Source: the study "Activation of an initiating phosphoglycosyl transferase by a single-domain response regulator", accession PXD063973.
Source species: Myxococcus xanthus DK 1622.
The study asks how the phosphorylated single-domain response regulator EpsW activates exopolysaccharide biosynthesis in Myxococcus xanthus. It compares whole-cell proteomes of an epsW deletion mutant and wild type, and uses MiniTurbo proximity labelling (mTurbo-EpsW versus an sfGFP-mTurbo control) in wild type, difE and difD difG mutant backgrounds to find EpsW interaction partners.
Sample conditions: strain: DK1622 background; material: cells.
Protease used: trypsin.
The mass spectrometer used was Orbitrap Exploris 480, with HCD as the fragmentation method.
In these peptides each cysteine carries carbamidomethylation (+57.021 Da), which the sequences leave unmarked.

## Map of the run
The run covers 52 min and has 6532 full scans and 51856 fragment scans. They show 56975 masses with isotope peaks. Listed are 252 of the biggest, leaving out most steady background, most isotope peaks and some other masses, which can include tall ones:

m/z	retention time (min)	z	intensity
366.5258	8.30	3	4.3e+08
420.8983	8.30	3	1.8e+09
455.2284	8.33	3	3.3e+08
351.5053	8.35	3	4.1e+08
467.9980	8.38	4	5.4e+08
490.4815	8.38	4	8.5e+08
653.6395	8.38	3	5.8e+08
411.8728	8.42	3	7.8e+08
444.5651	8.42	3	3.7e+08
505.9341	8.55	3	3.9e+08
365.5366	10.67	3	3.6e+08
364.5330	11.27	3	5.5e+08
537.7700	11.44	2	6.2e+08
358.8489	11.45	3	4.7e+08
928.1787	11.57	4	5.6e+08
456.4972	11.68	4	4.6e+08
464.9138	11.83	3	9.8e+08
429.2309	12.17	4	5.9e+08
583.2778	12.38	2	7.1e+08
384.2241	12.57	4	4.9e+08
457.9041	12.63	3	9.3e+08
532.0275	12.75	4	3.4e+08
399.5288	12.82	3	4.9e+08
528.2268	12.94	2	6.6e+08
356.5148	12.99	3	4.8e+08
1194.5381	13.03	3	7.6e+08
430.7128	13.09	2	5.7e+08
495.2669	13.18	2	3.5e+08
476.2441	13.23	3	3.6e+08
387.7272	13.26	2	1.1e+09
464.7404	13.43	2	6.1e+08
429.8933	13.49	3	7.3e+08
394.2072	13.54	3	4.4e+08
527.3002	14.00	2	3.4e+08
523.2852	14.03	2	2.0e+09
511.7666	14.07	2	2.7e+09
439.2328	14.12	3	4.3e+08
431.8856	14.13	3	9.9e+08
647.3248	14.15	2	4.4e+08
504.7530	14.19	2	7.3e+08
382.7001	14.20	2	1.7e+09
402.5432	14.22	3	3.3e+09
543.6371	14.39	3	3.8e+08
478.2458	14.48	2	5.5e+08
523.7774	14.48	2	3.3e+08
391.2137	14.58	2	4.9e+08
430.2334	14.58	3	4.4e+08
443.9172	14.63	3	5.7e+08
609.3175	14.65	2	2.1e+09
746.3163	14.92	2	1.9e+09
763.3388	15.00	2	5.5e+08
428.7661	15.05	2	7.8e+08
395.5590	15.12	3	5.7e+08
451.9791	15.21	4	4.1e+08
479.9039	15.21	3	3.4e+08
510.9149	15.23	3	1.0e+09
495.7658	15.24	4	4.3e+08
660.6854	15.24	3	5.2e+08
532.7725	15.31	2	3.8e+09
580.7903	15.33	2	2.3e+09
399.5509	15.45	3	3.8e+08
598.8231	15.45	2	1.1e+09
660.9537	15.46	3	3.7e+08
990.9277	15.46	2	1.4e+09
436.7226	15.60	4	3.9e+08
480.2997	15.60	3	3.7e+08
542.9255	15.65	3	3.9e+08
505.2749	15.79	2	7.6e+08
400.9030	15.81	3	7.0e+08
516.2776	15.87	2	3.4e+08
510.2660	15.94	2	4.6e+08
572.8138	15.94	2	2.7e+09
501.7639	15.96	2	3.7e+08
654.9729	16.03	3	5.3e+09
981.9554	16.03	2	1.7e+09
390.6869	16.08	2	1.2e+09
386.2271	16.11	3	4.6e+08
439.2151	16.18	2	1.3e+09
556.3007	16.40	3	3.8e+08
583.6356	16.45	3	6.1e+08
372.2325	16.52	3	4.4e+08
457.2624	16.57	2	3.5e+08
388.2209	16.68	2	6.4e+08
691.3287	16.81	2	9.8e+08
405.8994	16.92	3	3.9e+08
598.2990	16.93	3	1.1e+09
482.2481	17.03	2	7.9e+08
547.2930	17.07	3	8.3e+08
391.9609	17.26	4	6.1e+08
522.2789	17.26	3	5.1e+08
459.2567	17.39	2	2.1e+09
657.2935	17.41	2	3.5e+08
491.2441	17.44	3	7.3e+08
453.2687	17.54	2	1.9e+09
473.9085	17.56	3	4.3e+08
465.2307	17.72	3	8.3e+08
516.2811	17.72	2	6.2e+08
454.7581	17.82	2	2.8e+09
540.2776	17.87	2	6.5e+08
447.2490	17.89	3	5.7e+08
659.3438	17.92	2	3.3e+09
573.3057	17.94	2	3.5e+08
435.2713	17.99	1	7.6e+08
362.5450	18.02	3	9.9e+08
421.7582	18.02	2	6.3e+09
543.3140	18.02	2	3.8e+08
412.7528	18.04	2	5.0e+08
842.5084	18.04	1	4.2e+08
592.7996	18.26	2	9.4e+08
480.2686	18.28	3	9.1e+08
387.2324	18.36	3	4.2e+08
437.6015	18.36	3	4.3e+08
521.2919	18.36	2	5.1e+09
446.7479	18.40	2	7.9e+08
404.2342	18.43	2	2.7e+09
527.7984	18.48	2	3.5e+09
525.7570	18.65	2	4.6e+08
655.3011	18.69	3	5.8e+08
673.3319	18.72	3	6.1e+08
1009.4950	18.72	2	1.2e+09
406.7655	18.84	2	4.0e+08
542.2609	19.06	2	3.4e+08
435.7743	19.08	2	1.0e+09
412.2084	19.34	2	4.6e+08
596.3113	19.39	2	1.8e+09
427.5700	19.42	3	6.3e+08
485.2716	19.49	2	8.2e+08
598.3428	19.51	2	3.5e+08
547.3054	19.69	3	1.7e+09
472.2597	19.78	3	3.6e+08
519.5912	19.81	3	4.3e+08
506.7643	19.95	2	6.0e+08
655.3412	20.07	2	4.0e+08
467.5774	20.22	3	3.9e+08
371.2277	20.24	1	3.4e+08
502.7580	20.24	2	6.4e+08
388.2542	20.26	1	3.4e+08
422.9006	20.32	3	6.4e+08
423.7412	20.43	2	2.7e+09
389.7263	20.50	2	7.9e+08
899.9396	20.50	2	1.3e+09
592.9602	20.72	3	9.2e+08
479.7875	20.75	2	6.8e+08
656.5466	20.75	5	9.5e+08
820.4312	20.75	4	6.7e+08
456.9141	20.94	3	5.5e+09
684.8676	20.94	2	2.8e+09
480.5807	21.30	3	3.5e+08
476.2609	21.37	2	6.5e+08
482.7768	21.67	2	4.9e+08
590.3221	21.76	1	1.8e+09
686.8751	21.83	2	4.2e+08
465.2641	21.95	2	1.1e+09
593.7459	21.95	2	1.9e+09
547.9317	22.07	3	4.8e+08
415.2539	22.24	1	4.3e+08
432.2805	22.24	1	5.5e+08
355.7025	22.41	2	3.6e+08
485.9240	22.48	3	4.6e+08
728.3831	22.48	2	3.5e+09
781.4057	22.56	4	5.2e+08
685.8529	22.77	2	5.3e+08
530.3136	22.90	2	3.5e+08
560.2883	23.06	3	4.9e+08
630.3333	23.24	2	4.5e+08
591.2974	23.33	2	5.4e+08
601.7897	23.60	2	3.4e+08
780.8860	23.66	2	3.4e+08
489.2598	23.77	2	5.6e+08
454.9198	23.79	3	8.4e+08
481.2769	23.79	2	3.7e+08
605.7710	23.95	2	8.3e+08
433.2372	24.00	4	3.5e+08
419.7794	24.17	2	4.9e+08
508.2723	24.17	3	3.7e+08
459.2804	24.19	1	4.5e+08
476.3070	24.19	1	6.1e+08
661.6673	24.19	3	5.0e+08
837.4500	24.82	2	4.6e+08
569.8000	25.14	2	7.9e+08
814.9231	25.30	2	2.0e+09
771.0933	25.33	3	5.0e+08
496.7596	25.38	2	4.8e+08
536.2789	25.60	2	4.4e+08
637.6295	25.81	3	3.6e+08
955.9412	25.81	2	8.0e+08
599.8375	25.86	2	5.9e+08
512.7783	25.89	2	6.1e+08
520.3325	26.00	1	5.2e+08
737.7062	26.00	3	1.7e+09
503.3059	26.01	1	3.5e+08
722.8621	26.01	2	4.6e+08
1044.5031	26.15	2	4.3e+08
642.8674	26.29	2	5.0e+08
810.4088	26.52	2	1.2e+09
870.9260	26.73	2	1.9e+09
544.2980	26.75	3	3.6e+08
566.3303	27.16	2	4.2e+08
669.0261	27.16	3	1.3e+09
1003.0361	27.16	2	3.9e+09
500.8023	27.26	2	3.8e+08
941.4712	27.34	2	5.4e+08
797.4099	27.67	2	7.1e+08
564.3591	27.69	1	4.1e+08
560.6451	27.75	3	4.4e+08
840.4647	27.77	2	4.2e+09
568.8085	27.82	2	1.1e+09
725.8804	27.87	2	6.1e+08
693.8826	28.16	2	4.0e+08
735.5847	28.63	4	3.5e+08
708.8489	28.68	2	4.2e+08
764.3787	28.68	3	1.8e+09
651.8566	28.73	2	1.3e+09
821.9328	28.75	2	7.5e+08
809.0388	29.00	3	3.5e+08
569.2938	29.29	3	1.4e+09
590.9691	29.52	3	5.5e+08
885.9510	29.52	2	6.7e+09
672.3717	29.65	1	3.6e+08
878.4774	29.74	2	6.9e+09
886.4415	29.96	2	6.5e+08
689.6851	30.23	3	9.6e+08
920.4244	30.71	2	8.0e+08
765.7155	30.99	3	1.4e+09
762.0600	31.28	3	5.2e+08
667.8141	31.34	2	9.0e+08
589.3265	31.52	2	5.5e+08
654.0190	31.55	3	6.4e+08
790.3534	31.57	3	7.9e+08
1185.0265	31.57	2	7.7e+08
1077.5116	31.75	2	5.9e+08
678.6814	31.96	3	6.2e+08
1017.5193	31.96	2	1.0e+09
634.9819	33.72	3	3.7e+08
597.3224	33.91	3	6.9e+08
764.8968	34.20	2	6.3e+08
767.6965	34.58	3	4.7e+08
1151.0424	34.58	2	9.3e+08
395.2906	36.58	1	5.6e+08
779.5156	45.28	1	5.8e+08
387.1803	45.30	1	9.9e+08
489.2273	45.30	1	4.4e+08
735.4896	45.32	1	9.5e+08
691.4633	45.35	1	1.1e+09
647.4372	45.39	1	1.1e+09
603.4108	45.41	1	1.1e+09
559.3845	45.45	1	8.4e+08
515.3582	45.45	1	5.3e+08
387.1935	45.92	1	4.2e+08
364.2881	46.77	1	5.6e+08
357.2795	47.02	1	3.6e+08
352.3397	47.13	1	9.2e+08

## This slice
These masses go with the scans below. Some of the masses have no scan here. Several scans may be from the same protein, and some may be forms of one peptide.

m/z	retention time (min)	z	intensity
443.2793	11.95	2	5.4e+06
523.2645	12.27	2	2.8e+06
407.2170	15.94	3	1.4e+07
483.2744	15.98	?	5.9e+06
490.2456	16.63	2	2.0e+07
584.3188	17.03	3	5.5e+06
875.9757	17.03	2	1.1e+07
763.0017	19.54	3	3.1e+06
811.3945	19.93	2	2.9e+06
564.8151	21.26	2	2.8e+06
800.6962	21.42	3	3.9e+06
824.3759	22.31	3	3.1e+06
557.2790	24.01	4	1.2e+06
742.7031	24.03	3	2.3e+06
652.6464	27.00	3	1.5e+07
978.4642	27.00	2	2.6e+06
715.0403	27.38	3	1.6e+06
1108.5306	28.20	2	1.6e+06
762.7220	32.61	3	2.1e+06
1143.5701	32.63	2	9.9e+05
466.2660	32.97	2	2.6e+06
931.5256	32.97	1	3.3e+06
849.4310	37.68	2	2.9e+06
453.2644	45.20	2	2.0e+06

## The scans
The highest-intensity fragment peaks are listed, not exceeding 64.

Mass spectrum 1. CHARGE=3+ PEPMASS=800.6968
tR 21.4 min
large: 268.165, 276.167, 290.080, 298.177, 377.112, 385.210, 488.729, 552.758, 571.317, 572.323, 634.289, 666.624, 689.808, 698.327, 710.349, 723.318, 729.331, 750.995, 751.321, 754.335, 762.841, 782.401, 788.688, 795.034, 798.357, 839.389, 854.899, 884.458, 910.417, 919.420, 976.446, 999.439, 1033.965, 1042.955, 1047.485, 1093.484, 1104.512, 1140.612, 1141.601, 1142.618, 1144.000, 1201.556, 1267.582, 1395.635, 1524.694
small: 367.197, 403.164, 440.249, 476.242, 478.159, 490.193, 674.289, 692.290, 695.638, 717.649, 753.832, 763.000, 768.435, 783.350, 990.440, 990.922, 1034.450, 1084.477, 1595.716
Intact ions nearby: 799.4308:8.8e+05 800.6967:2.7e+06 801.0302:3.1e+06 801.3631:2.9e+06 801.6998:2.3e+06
Peptide call: LTTSCELAEQYGAHESFAETR
Match confidence: 99%
Runners-up: -
Protein: Ribonucleoside-diphosphate reductase (MXAN_5057, Q1D2B1)
Ion assignments:
- 276.167: y2
- 290.080: int. CE
- 298.177: b3-H2O
- 377.112: int. SCE
- 385.210: b4-H2O
- 403.164: int. CEL
- 476.242: y4
- 478.159: int. TSCE
- 488.729: y8²⁺
- 552.758: y10²⁺
- 634.289: y11²⁺
- 674.289: b6-H2O
- 689.808: y12-NH3²⁺
- 692.290: b6
- 695.638: y18³⁺
- 698.327: y12²⁺
- 710.349: y6
- 753.832: y13-H2O²⁺
- 754.335: y13-NH3²⁺
- 762.841: y13²⁺
- 763.000: y20³⁺
- 795.034: prec-NH3³⁺
- 798.357: y14²⁺
- 839.389: y7
- 854.899: y15²⁺
- 910.417: y16-H2O²⁺
- 919.420: y16²⁺
- 976.446: y8
- 990.440: y17-H2O²⁺
- 990.922: y17-NH3²⁺
- 999.439: y17²⁺
- 1033.965: y18-H2O²⁺
- 1034.450: y18-NH3²⁺
- 1042.955: y18²⁺
- 1047.485: y9
- 1084.477: y19-H2O²⁺
- 1093.484: y19²⁺
- 1104.512: y10
- 1144.000: y20²⁺
- 1267.582: y11
- 1395.635: y12
- 1524.694: y13
- 1595.716: y14

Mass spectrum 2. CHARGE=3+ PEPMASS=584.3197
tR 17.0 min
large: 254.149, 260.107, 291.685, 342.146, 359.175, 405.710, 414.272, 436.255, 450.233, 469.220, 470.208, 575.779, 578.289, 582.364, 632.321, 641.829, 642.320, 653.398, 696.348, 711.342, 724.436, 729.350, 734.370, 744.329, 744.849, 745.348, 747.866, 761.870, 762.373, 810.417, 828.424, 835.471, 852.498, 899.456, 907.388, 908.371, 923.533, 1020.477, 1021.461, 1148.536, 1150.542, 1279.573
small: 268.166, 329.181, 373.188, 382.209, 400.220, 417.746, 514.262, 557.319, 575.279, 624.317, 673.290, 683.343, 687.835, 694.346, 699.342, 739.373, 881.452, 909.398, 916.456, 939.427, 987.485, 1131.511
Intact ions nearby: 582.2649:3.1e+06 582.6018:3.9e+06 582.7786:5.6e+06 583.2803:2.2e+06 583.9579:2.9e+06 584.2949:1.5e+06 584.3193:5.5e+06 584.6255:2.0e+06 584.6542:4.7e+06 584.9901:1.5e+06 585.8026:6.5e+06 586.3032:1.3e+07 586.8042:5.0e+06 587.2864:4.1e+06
Peptide call: ATVGAGGGASVAQAAPAPVAK
Match confidence: 99%
Runners-up: -
Protein: Ribonucleoside-diphosphate reductase (MXAN_5057, Q1D2B1)
Ion assignments:
- 254.149: b3-H2O
- 268.166: int. APV
- 291.685: y6²⁺
- 329.181: b4
- 382.209: b5-H2O
- 400.220: b5
- 414.272: y4
- 436.255: int. PAPVA
- 514.262: b7
- 582.364: y6
- 624.317: b9-H2O
- 642.320: b9
- 653.398: y7
- 711.342: b10-H2O
- 724.436: y8
- 729.350: b10
- 810.417: b11-H2O
- 828.424: b11
- 835.471: y9-NH3
- 852.498: y9
- 881.452: b12-H2O
- 899.456: b12
- 923.533: y10

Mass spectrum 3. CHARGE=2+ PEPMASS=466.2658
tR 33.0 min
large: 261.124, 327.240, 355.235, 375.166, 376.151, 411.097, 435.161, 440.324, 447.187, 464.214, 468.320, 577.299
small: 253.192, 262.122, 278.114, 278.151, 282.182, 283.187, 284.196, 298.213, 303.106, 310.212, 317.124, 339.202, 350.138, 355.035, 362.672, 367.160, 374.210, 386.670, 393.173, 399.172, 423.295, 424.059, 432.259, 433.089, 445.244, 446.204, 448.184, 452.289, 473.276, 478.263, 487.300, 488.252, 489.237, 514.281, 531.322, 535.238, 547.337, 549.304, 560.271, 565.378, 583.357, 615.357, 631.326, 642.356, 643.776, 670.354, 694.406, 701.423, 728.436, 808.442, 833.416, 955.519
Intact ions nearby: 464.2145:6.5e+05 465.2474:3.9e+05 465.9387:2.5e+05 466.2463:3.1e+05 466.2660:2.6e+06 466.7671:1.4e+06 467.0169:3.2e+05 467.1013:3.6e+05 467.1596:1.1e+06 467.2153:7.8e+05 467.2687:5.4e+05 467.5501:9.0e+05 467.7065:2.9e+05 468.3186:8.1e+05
Peptide call: GIALLPYNA
Match confidence: 98%
Runners-up: -
Protein: Small ribosomal subunit protein bS18 (rpsR, Q1D290)
Ion assignments:
- 298.213: int. IAL
- 327.240: a4
- 350.138: y3-NH3
- 355.235: b4
- 367.160: y3
- 374.210: int. LPY
- 375.166: int. PYN
- 440.324: a5
- 446.204: y4-H2O
- 447.187: y4-NH3
- 464.214: y4
- 468.320: b5
- 488.252: int. LPYN
- 560.271: y5-NH3
- 565.378: b6
- 577.299: y5
- 728.436: b7

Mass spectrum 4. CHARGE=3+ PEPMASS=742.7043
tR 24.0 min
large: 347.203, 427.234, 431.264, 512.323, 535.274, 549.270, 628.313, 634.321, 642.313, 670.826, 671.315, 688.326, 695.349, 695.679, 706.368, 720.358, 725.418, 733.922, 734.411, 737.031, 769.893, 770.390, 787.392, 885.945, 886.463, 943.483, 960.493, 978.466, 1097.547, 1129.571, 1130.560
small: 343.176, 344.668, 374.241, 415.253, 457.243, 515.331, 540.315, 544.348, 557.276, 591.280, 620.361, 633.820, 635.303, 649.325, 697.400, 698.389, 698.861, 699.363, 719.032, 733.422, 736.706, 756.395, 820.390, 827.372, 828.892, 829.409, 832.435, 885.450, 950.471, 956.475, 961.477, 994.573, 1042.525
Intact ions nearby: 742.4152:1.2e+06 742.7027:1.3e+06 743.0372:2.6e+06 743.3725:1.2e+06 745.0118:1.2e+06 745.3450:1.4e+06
Peptide call: AAKGELQFDHWGVVPEDTAR
Match confidence: 99%
Runners-up: -
Protein: Ribonucleoside-diphosphate reductase (MXAN_5057, Q1D2B1)
Ion assignments:
- 343.176: int. WGV
- 344.668: y6²⁺
- 347.203: y3
- 457.243: b5
- 549.270: b10²⁺
- 591.280: y5
- 633.820: y11²⁺
- 634.321: y11²⁺+i
- 642.313: b11²⁺
- 670.826: b12²⁺
- 688.326: y6
- 695.349: y18³⁺
- 695.679: y18³⁺+i
- 698.389: b7
- 719.032: y19³⁺
- 720.358: b13²⁺
- 736.706: prec-H2O³⁺
- 737.031: prec-NH3³⁺
- 769.893: b14²⁺
- 770.390: b14²⁺+i
- 787.392: y7
- 820.390: y14-NH3²⁺
- 828.892: y14²⁺
- 885.450: y15²⁺
- 885.945: y15²⁺+i
- 886.463: y8
- 943.483: y9
- 960.493: b9
- 978.466: y17²⁺
- 1042.525: y18²⁺
- 1097.547: b10
- 1129.571: y10

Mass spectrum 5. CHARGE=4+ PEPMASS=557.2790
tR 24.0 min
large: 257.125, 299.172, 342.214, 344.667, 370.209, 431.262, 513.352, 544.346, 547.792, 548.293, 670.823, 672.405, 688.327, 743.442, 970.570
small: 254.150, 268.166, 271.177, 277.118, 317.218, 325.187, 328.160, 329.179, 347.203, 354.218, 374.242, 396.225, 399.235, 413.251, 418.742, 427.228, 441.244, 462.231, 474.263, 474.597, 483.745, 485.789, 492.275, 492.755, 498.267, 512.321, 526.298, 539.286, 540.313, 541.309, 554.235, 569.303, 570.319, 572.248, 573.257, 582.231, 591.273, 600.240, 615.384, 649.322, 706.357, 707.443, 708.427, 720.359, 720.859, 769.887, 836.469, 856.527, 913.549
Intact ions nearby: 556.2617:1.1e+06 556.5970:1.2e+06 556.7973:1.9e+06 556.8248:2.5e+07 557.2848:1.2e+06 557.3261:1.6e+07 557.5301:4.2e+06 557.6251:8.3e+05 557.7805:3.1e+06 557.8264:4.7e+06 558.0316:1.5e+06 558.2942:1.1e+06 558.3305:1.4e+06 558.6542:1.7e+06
Same neutral mass as scan 4, at another charge and at about the same time. Shared peaks include that scan's b12²⁺, b13²⁺, b14²⁺, y3, y5, y6 and y6²⁺.
Peptide call: AAKGELQFDHWGVVPEDTAR
Match confidence: 90%
Runners-up: -
Protein: Ribonucleoside-diphosphate reductase (MXAN_5057, Q1D2B1)
Ion assignments:
- 254.150: b3-NH3
- 271.177: b3
- 344.667: y6²⁺
- 347.203: y3
- 462.231: y4
- 570.319: b6
- 573.257: y5-H2O
- 591.273: y5
- 670.823: b12²⁺
- 688.327: y6
- 720.359: b13²⁺
- 720.859: b13²⁺+i
- 769.887: b14²⁺
Further peaks fit a co-eluting peptide: AAGGIAGALGGIGK/2 at m/z 556.82, with b4 257.125, y3 317.218, b5 370.209, y4 374.242, y5 431.262, b6 441.244, b7 498.267, y6 544.346, b8 569.303, y7 615.384, y8 672.405, y9 743.442, y10 856.527, y11 913.549, y12 970.570

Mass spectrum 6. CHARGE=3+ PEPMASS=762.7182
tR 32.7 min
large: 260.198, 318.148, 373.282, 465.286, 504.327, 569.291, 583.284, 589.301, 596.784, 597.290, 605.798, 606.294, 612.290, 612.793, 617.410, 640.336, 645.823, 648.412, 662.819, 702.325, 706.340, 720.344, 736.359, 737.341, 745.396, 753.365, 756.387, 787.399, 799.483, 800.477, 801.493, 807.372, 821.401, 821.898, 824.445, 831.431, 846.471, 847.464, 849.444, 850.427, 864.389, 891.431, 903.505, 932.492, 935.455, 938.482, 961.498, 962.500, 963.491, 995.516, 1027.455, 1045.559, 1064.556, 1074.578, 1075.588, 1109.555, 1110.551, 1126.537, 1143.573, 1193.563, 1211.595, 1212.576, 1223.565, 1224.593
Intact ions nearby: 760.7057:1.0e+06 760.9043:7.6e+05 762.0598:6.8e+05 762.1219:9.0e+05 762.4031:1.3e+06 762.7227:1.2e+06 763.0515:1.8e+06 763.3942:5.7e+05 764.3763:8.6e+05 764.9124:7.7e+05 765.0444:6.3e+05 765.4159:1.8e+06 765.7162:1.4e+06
Peptide call: LLYATSEALTPVYGSMEDAVR
Match confidence: 90%
Runners-up: -
Protein: TIGR02265 family protein (MXAN_5830, Q1D056)
Ion assignments:
- 589.301: y5
- 612.290: y11²⁺
- 612.793: y11²⁺+i
- 662.819: y12²⁺
- 702.325: y6-H2O
- 720.344: y6
- 807.372: y7
- 831.431: b8-H2O
- 849.444: b8
- 864.389: y8
- 1027.455: y9
- 1045.559: b10-H2O
- 1126.537: y10
- 1143.573: prec²⁺
- 1223.565: y11

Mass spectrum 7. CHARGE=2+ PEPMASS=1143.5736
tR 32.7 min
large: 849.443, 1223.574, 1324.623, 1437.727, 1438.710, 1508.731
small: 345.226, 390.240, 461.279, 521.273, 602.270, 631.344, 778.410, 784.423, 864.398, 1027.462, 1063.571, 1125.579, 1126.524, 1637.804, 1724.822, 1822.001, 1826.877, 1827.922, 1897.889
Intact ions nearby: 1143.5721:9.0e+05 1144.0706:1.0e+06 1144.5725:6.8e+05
The same neutral mass as scan 6, at another charge and at about the same time. The peaks in common include that scan's b8, y8, y9, y10 and y11.
Peptide call: LLYATSEALTPVYGSMEDAVR
Match confidence: 99%
Runners-up: -
Protein: TIGR02265 family protein (MXAN_5830, Q1D056)
Ion assignments:
- 345.226: y3
- 390.240: b3
- 461.279: b4
- 631.344: b6-H2O
- 778.410: b7
- 849.443: b8
- 864.398: y8
- 1027.462: y9
- 1063.571: b10
- 1126.524: y10
- 1223.574: y11
- 1324.623: y12
- 1437.727: y13
- 1508.731: y14
- 1637.804: y15
- 1724.822: y16
- 1826.877: b17

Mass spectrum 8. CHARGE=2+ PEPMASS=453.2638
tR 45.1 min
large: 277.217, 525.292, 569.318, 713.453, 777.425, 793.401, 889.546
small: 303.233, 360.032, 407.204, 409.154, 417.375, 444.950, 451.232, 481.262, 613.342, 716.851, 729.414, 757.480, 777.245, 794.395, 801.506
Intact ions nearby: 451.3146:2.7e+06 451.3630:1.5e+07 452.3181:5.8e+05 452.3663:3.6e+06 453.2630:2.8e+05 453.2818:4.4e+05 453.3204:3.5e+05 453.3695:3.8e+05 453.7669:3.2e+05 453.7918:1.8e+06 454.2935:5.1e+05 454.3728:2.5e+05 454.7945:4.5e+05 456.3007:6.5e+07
Peptide call: unidentified

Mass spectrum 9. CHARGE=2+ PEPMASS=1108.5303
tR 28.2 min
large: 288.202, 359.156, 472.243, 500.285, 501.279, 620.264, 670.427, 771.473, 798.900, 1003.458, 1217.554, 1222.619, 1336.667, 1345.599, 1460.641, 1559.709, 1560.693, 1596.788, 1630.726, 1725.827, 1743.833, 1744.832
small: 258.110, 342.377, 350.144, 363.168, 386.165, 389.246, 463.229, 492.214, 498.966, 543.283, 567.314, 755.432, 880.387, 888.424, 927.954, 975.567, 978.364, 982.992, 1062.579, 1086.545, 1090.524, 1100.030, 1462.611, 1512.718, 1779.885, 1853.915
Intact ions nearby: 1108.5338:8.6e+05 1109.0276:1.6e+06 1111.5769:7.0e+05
Peptide call: YAQGAEPYNCSGFTPALTIR
Match confidence: 99%
Runners-up: -
Protein: Right handed beta helix domain-containing protein (MXAN_7112, Q1CWJ8)
Ion assignments:
- 258.110: int. GAE
- 288.202: y2
- 363.168: b3
- 386.165: int. QGAE
- 389.246: y3
- 620.264: b6
- 670.427: y6
- 771.473: y7
- 798.900: y14²⁺
- 880.387: b8
- 975.567: y9
- 1062.579: y10
- 1100.030: prec-NH3²⁺
- 1222.619: y11
- 1336.667: y12
- 1596.788: y14
- 1725.827: y15
- 1853.915: y17

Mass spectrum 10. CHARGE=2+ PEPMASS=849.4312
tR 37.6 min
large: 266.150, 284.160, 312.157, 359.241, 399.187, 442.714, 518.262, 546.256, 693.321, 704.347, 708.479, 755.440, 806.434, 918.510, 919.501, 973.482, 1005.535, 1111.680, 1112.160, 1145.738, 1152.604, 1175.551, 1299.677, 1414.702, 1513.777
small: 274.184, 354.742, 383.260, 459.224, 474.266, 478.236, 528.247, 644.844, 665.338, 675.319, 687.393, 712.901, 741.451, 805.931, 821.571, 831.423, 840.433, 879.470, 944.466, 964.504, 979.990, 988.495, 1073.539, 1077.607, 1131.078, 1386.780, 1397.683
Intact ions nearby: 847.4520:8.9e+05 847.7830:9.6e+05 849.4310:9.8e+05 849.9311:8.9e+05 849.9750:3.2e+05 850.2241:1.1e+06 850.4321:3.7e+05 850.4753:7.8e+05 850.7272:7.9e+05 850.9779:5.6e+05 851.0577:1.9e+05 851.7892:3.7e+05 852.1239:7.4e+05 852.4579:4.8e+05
Peptide call: SPVDFFSYPAIDALR
Match confidence: 99%
Runners-up: -
Protein: TIGR02265 family protein (MXAN_5830, Q1D056)
Ion assignments:
- 266.150: b3-H2O
- 284.160: b3
- 312.157: int. PVD
- 359.241: y3
- 399.187: b4
- 459.224: int. PVDF
- 474.266: y4
- 518.262: a5
- 528.247: b5-H2O
- 546.256: b5
- 675.319: b6-H2O
- 693.321: b6
- 755.440: y7
- 840.433: prec-H2O²⁺
- 918.510: y8
- 1005.535: y9
- 1152.604: y10
- 1299.677: y11
- 1397.683: y12-NH3
- 1414.702: y12
- 1513.777: y13
Further peaks fit a co-eluting peptide: KGSAASAMPTAMAPPGLINKEDIPQVLPILPLR/4 at m/z 849.98, with y6 708.479, b11 973.482, y10 1145.738, b13 1175.551

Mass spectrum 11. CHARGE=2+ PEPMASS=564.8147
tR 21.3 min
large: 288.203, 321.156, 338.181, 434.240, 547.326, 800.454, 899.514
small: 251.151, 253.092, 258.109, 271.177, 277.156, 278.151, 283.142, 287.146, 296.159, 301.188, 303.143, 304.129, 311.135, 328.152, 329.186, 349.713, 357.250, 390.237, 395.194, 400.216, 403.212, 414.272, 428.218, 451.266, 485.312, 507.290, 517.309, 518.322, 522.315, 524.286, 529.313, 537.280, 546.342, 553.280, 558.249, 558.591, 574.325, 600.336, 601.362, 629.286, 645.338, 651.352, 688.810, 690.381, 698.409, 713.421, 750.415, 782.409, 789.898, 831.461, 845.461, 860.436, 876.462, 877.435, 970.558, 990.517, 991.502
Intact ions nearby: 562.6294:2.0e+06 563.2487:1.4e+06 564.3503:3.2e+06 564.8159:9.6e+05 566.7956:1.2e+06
Peptide call: ASAVSLDAGPLK
Match confidence: 99%
Runners-up: -
Protein: Thioredoxin (MXAN_2256, Q1DA46)
Ion assignments:
- 301.188: a4
- 329.186: b4
- 357.250: y3
- 414.272: y4
- 485.312: y5
- 600.336: y6
- 713.421: y7
- 800.454: y8
- 899.514: y9
- 970.558: y10

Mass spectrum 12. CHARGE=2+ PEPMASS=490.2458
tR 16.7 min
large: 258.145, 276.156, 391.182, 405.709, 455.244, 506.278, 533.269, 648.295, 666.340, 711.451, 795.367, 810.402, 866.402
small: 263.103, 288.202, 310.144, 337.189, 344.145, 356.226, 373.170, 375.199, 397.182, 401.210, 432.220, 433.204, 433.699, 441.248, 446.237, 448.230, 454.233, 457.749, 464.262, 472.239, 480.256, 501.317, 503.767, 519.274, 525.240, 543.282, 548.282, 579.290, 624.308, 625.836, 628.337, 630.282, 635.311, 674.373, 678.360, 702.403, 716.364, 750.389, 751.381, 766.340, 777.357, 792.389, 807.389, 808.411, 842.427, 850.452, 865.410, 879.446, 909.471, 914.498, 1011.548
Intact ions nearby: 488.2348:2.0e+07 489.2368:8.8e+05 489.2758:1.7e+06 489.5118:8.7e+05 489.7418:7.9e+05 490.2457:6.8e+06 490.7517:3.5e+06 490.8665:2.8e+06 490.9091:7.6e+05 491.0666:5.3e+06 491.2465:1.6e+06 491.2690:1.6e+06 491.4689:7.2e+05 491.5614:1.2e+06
Peptide call: LAFDSAEAR
Match confidence: 99%
Runners-up: -
Protein: Ribonucleoside-diphosphate reductase (MXAN_5057, Q1D2B1)
Ion assignments:
- 375.199: y3
- 446.237: y4
- 533.269: y5
- 630.282: y6-H2O
- 648.295: y6
- 777.357: y7-H2O
- 795.367: y7
- 866.402: y8

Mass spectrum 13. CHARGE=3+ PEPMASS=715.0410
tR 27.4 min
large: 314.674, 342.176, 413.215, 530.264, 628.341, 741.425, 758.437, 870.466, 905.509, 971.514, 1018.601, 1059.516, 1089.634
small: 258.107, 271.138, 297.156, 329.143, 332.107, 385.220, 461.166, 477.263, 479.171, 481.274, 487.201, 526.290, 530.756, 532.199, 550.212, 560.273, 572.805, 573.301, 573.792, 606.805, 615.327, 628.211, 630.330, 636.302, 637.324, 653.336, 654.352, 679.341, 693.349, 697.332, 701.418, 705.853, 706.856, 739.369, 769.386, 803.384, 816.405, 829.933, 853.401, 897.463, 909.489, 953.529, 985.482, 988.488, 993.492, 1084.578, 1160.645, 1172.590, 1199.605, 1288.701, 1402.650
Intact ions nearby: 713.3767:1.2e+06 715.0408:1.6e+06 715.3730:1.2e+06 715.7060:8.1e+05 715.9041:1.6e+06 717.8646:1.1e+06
Peptide call: IKMAEGSVQDITELPENLR
Match confidence: 90%
Runners-up: -
Protein: Ribonucleoside-diphosphate reductase (MXAN_5057, Q1D2B1)
Ion assignments:
- 258.107: int. AEG
- 314.674: y5²⁺
- 385.220: y3-NH3
- 477.263: y8-H2O²⁺
- 530.264: b10²⁺
- 573.301: b5
- 628.341: y5
- 630.330: b6
- 637.324: b12²⁺
- 741.425: y6
- 870.466: y7
- 971.514: y8
- 1059.516: b10
- 1172.590: b11
- 1199.605: y10

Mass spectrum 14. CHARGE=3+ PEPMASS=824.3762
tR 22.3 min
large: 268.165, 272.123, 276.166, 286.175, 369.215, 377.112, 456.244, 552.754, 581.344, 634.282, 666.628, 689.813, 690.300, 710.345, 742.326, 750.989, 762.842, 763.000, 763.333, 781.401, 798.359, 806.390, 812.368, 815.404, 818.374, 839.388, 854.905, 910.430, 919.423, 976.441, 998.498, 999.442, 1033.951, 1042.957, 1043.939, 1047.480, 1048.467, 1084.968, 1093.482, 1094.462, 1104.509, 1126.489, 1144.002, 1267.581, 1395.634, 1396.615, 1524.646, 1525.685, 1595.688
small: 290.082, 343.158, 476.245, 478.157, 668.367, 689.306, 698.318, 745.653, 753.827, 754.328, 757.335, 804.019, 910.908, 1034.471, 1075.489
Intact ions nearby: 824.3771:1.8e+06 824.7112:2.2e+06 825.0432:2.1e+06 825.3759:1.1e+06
Against scan 1, the neutral mass is about 71.04 Da heavier. Shared peaks include that scan's y14²⁺, y15²⁺, y16²⁺, y17²⁺, y18²⁺, y19²⁺, y20²⁺ and y20³⁺. Moved by the same mass: scan 1's b6 to 763.333 (b7 here).
Peptide call: ALTTSCELAEQYGAHESFAETR
Match confidence: 99%
Runners-up: -
Protein: Ribonucleoside-diphosphate reductase (MXAN_5057, Q1D2B1)
Ion assignments:
- 268.165: b3-H2O
- 276.166: y2
- 286.175: b3
- 290.082: int. CE
- 369.215: b4-H2O
- 377.112: int. SCE
- 456.244: b5-H2O
- 476.245: y4
- 478.157: int. TSCE
- 552.754: y10²⁺
- 634.282: b6
- 689.306: y12-H2O²⁺
- 689.813: y12-NH3²⁺
- 698.318: y12²⁺
- 710.345: y6
- 753.827: y13-H2O²⁺
- 754.328: y13-NH3²⁺
- 762.842: y13²⁺
- 763.000: y20³⁺
- 763.333: b7
- 798.359: y14²⁺
- 818.374: prec-H2O³⁺
- 839.388: y7
- 854.905: y15²⁺
- 910.430: y16-H2O²⁺
- 910.908: y16-NH3²⁺
- 919.423: y16²⁺
- 976.441: y8
- 999.442: y17²⁺
- 1033.951: b19²⁺
- 1042.957: y18²⁺
- 1047.480: y9
- 1084.968: y19-NH3²⁺
- 1093.482: y19²⁺
- 1104.509: y10
- 1144.002: y20²⁺
- 1267.581: y11
- 1395.634: y12
- 1524.646: y13
- 1595.688: y14

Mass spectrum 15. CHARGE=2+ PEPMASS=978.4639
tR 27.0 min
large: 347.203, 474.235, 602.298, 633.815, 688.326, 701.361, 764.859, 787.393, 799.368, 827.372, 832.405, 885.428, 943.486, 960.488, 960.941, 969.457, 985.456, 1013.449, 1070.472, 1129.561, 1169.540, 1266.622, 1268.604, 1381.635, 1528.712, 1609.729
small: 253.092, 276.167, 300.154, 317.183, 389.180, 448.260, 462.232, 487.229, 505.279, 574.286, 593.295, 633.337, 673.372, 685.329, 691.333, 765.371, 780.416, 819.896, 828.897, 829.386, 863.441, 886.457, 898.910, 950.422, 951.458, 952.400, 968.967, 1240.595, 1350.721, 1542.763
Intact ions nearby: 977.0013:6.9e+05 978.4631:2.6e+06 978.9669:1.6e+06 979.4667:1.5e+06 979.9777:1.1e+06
Against scan 5, the neutral mass is about 270.17 Da lighter. The peaks in common include scan 5's y3, y4 and y6. Moved by the same mass: that scan's b6 to 300.154 (b3 here).
Peptide call: GELQFDHWGVVPEDTAR
Match confidence: 99%
Runners-up: -
Protein: Ribonucleoside-diphosphate reductase (MXAN_5057, Q1D2B1)
Ion assignments:
- 253.092: int. DH
- 300.154: b3
- 347.203: y3
- 462.232: y4
- 633.815: y11²⁺
- 688.326: y6
- 691.333: y12²⁺
- 764.859: y13²⁺
- 787.393: y7
- 799.368: a7
- 819.896: y14-H2O²⁺
- 827.372: b7
- 828.897: y14²⁺
- 885.428: y15²⁺
- 886.457: y8
- 943.486: y9
- 969.457: prec-H2O²⁺
- 985.456: a8
- 1013.449: b8
- 1070.472: b9
- 1129.561: y10
- 1169.540: b10
- 1266.622: y11
- 1268.604: b11
- 1381.635: y12
- 1528.712: y13
- 1609.729: b14

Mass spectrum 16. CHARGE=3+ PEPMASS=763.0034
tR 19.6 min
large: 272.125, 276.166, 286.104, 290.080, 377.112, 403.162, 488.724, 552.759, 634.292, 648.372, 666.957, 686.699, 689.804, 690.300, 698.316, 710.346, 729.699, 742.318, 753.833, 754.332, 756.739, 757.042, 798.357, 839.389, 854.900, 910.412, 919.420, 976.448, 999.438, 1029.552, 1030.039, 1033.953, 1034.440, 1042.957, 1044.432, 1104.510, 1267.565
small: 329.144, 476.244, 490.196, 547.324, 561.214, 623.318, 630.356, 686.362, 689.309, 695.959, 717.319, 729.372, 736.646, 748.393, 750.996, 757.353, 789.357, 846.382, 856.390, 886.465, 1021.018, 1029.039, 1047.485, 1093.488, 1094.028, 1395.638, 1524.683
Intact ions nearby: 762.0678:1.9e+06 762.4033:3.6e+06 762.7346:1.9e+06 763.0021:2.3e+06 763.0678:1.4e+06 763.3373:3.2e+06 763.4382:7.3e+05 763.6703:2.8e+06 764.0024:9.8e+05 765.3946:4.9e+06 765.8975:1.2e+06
Compared with scan 1, the neutral mass is about 113.08 Da lighter. The peaks in common include that scan's y12²⁺, y13, y14²⁺, y15²⁺, y16²⁺, y17²⁺, y18²⁺ and y19²⁺.
Peptide call: TTSCELAEQYGAHESFAETR
Match confidence: 99%
Runners-up: -
Protein: Ribonucleoside-diphosphate reductase (MXAN_5057, Q1D2B1)
Ion assignments:
- 272.125: b3-H2O
- 276.166: y2
- 290.080: int. CE
- 329.144: int. AEQ
- 377.112: int. SCE
- 403.162: int. CEL
- 476.244: y4
- 488.724: y8²⁺
- 490.196: int. SCEL
- 552.759: y10²⁺
- 623.318: y5
- 634.292: y11²⁺
- 689.309: y12-H2O²⁺
- 689.804: y12-NH3²⁺
- 690.300: y12-NH3²⁺+i
- 698.316: y12²⁺
- 710.346: y6
- 753.833: y13-H2O²⁺
- 754.332: y13-NH3²⁺
- 789.357: y14-H2O²⁺
- 798.357: y14²⁺
- 839.389: y7
- 846.382: y15-NH3²⁺
- 854.900: y15²⁺
- 910.412: y16-H2O²⁺
- 919.420: y16²⁺
- 976.448: y8
- 999.438: y17²⁺
- 1033.953: y18-H2O²⁺
- 1034.440: y18-NH3²⁺
- 1042.957: y18²⁺
- 1047.485: y9
- 1093.488: y19²⁺
- 1104.510: y10
- 1267.565: y11
- 1395.638: y12
- 1524.683: y13

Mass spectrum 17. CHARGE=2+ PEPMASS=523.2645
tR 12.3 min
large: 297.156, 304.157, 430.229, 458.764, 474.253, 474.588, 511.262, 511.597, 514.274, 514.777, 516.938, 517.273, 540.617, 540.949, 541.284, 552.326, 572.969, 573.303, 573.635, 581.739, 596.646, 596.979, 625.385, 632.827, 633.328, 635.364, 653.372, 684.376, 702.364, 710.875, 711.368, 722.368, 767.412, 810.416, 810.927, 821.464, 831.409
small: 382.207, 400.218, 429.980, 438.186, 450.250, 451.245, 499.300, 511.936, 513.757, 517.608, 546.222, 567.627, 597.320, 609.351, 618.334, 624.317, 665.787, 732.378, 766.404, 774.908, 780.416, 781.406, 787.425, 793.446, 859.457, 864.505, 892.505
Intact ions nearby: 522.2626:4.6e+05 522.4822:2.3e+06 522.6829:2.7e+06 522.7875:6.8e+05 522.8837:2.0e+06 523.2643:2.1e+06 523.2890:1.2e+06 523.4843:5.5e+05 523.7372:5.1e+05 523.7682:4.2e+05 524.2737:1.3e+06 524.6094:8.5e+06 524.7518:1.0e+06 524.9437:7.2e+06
Peptide call: ATVGAGGGASVAQ
Match confidence: 60%
Runners-up: -
Protein: Ribonucleoside-diphosphate reductase (MXAN_5057, Q1D2B1), if the peptide is right
Ion assignments:
- 382.207: b5-H2O
- 400.218: b5
- 624.317: b9-H2O
- 810.416: b11-H2O

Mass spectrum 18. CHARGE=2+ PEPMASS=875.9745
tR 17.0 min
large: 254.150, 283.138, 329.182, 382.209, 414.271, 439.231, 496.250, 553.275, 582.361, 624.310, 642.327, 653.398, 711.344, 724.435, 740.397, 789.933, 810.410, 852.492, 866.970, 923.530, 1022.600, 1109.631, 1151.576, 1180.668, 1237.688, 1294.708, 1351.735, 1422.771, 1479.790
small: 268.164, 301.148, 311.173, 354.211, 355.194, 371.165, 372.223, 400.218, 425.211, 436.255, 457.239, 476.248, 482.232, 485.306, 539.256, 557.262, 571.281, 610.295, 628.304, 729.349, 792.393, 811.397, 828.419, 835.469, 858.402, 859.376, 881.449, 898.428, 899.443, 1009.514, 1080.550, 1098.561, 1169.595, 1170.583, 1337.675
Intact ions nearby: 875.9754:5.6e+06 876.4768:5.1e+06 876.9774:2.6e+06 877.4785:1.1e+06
Same neutral mass as scan 2, at another charge and at about the same time. The peaks in common include that scan's b10, b11, y4, y6, y7, y8, y9 and y10.
Peptide call: ATVGAGGGASVAQAAPAPVAK
Match confidence: 99%
Runners-up: -
Protein: Ribonucleoside-diphosphate reductase (MXAN_5057, Q1D2B1)
Ion assignments:
- 254.150: b3-H2O
- 268.164: int. APV
- 311.173: b4-H2O
- 329.182: b4
- 372.223: a5
- 382.209: b5-H2O
- 400.218: b5
- 414.271: y4
- 436.255: int. PAPVA
- 439.231: b6-H2O
- 457.239: b6
- 485.306: y5
- 496.250: b7-H2O
- 553.275: b8-H2O
- 571.281: b8
- 582.361: y6
- 624.310: b9-H2O
- 642.327: b9
- 653.398: y7
- 711.344: b10-H2O
- 724.435: y8
- 729.349: b10
- 740.397: y18²⁺
- 789.933: y19²⁺
- 810.410: b11-H2O
- 828.419: b11
- 835.469: y9-NH3
- 852.492: y9
- 866.970: prec-H2O²⁺
- 881.449: b12-H2O
- 923.530: y10
- 1009.514: b13-H2O
- 1022.600: y11
- 1080.550: b14-H2O
- 1098.561: b14
- 1109.631: y12
- 1151.576: b15-H2O
- 1169.595: b15
- 1180.668: y13
- 1237.688: y14
- 1294.708: y15
- 1337.675: b17
- 1351.735: y16
- 1422.771: y17
- 1479.790: y18

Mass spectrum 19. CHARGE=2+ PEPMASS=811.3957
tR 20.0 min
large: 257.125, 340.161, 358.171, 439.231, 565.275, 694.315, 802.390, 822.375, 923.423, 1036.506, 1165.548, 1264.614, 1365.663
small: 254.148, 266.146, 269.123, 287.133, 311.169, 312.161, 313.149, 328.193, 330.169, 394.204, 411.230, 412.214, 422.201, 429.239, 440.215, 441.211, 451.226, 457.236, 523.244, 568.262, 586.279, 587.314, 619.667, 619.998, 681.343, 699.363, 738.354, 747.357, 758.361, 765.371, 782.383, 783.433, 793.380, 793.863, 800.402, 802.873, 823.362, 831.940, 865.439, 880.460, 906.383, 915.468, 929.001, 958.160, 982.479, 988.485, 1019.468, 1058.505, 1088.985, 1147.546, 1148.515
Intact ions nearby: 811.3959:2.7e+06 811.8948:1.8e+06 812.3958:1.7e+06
Peptide call: AGQTVELTQENFER
Match confidence: 99%
Runners-up: -
Protein: Thioredoxin (MXAN_2256, Q1DA46)
Ion assignments:
- 257.125: b3
- 287.133: y2-NH3
- 340.161: b4-H2O
- 358.171: b4
- 439.231: b5-H2O
- 440.215: b5-NH3
- 451.226: y3
- 457.236: b5
- 565.275: y4
- 568.262: b6-H2O
- 586.279: b6
- 681.343: b7-H2O
- 694.315: y5
- 699.363: b7
- 738.354: y12-H2O²⁺
- 747.357: y12²⁺
- 800.402: b8
- 802.390: prec-H2O²⁺
- 802.873: prec-NH3²⁺
- 822.375: y6
- 906.383: y7-NH3
- 923.423: y7
- 1019.468: y8-NH3
- 1036.506: y8
- 1147.546: y9-H2O
- 1148.515: y9-NH3
- 1165.548: y9
- 1264.614: y10
- 1365.663: y11

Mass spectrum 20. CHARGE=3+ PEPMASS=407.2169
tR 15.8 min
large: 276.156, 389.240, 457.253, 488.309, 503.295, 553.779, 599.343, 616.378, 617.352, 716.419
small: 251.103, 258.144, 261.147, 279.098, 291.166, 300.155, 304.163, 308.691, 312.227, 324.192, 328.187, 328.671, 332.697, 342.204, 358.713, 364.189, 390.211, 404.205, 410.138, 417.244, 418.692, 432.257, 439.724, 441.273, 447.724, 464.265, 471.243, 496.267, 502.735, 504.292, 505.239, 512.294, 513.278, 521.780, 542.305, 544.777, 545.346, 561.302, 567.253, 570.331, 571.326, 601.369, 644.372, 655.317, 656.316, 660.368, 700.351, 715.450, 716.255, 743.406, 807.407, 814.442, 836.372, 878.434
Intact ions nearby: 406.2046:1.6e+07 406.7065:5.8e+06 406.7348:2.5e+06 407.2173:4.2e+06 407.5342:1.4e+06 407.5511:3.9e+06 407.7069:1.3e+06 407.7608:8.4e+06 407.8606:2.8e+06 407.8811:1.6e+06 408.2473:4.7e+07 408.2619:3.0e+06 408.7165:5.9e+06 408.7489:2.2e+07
Peptide call: EVLACRLACK
Match confidence: 45%
Runners-up: -
Protein: Tetratricopeptide repeat protein (MXAN_4545, Q1D3R0), if the peptide is right
Ion assignments:
- 324.192: y5²⁺
- 342.204: b3
- 404.205: y6²⁺
- 439.724: y7²⁺
- 457.253: b8²⁺
- 496.267: y8²⁺
- 807.407: y6
- 878.434: y7

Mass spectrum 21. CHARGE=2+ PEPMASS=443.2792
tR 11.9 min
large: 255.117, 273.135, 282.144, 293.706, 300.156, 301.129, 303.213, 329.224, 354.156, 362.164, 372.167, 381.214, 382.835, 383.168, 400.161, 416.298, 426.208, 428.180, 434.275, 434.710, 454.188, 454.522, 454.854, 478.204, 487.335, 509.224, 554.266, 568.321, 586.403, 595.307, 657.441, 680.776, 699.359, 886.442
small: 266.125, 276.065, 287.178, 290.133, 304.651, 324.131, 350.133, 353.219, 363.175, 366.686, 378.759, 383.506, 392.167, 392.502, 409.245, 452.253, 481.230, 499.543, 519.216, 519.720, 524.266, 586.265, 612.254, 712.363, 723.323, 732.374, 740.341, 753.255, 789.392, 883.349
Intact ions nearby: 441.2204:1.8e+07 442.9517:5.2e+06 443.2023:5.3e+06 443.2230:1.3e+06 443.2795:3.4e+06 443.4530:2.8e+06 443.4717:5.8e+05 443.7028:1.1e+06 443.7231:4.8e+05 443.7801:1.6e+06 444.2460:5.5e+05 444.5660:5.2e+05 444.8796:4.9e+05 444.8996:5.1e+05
Peptide call: EVAVAIKR
Match confidence: 99%
Runners-up: -
Protein: Small ribosomal subunit protein bS18 (rpsR, Q1D290)
Ion assignments:
- 282.144: b3-H2O
- 293.706: y5²⁺
- 300.156: b3
- 303.213: y2
- 329.224: y6²⁺
- 378.759: y7²⁺
- 381.214: b4-H2O
- 416.298: y3
- 434.275: prec-H2O²⁺
- 452.253: b5-H2O
- 487.335: y4
- 586.403: y5
- 657.441: y6

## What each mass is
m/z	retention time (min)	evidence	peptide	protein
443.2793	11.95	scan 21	EVAVAIKR	rpsR
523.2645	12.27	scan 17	ATVGAGGGASVAQ (uncertain)	Ribonucleoside-diphosphate reductase (Q1D2B1), if the peptide is right
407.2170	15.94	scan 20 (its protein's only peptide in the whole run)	EVLACRLACK (only a guess)	Tetratricopeptide repeat protein (Q1D3R0), if the peptide is right (rests on one peptide)
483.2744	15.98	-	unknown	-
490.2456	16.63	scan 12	LAFDSAEAR	Ribonucleoside-diphosphate reductase (Q1D2B1)
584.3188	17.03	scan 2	ATVGAGGGASVAQAAPAPVAK	Ribonucleoside-diphosphate reductase (Q1D2B1)
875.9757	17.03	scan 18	ATVGAGGGASVAQAAPAPVAK	Ribonucleoside-diphosphate reductase (Q1D2B1)
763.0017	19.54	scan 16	TTSCELAEQYGAHESFAETR	Ribonucleoside-diphosphate reductase (Q1D2B1)
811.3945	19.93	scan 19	AGQTVELTQENFER	Thioredoxin (Q1DA46)
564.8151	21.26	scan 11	ASAVSLDAGPLK	Thioredoxin (Q1DA46)
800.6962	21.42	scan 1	LTTSCELAEQYGAHESFAETR	Ribonucleoside-diphosphate reductase (Q1D2B1)
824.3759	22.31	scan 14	ALTTSCELAEQYGAHESFAETR	Ribonucleoside-diphosphate reductase (Q1D2B1)
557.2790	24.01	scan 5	AAKGELQFDHWGVVPEDTAR	Ribonucleoside-diphosphate reductase (Q1D2B1)
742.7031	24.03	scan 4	AAKGELQFDHWGVVPEDTAR	Ribonucleoside-diphosphate reductase (Q1D2B1)
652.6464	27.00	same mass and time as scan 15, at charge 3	GELQFDHWGVVPEDTAR	Ribonucleoside-diphosphate reductase (Q1D2B1)
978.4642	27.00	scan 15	GELQFDHWGVVPEDTAR	Ribonucleoside-diphosphate reductase (Q1D2B1)
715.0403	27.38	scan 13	IKMAEGSVQDITELPENLR	Ribonucleoside-diphosphate reductase (Q1D2B1)
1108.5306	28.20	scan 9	YAQGAEPYNCSGFTPALTIR	Right handed beta helix domain-containing protein (Q1CWJ8)
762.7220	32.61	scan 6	LLYATSEALTPVYGSMEDAVR	TIGR02265 family protein (Q1D056)
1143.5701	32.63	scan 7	LLYATSEALTPVYGSMEDAVR	TIGR02265 family protein (Q1D056)
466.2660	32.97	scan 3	GIALLPYNA	rpsR
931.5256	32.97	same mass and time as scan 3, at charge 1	GIALLPYNA	rpsR
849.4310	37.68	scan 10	SPVDFFSYPAIDALR	TIGR02265 family protein (Q1D056)
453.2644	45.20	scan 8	unknown	-

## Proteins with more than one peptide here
- Scans 1, 2, 4, 5, 12, 13, 14, 15, 16 and 18: 8 peptides of Ribonucleoside-diphosphate reductase (MXAN_5057, Q1D2B1). These scans cover residues 512-520, 534-575, 654-672 and 744-764 of its 785 residues. Scan 17 may belong here too.
- Scans 3 and 21: 2 peptides of Small ribosomal subunit protein bS18 (rpsR, Q1D290). These scans cover residues 110-117 and 120-128 of its 131 residues.
- Scans 6, 7 and 10: 2 peptides of TIGR02265 family protein (MXAN_5830, Q1D056). These scans cover residues 53-88 of its 194 residues.
- Scans 11 and 19: 2 peptides of Thioredoxin (MXAN_2256, Q1DA46). These scans cover residues 2-15 and 414-425 of its 765 residues.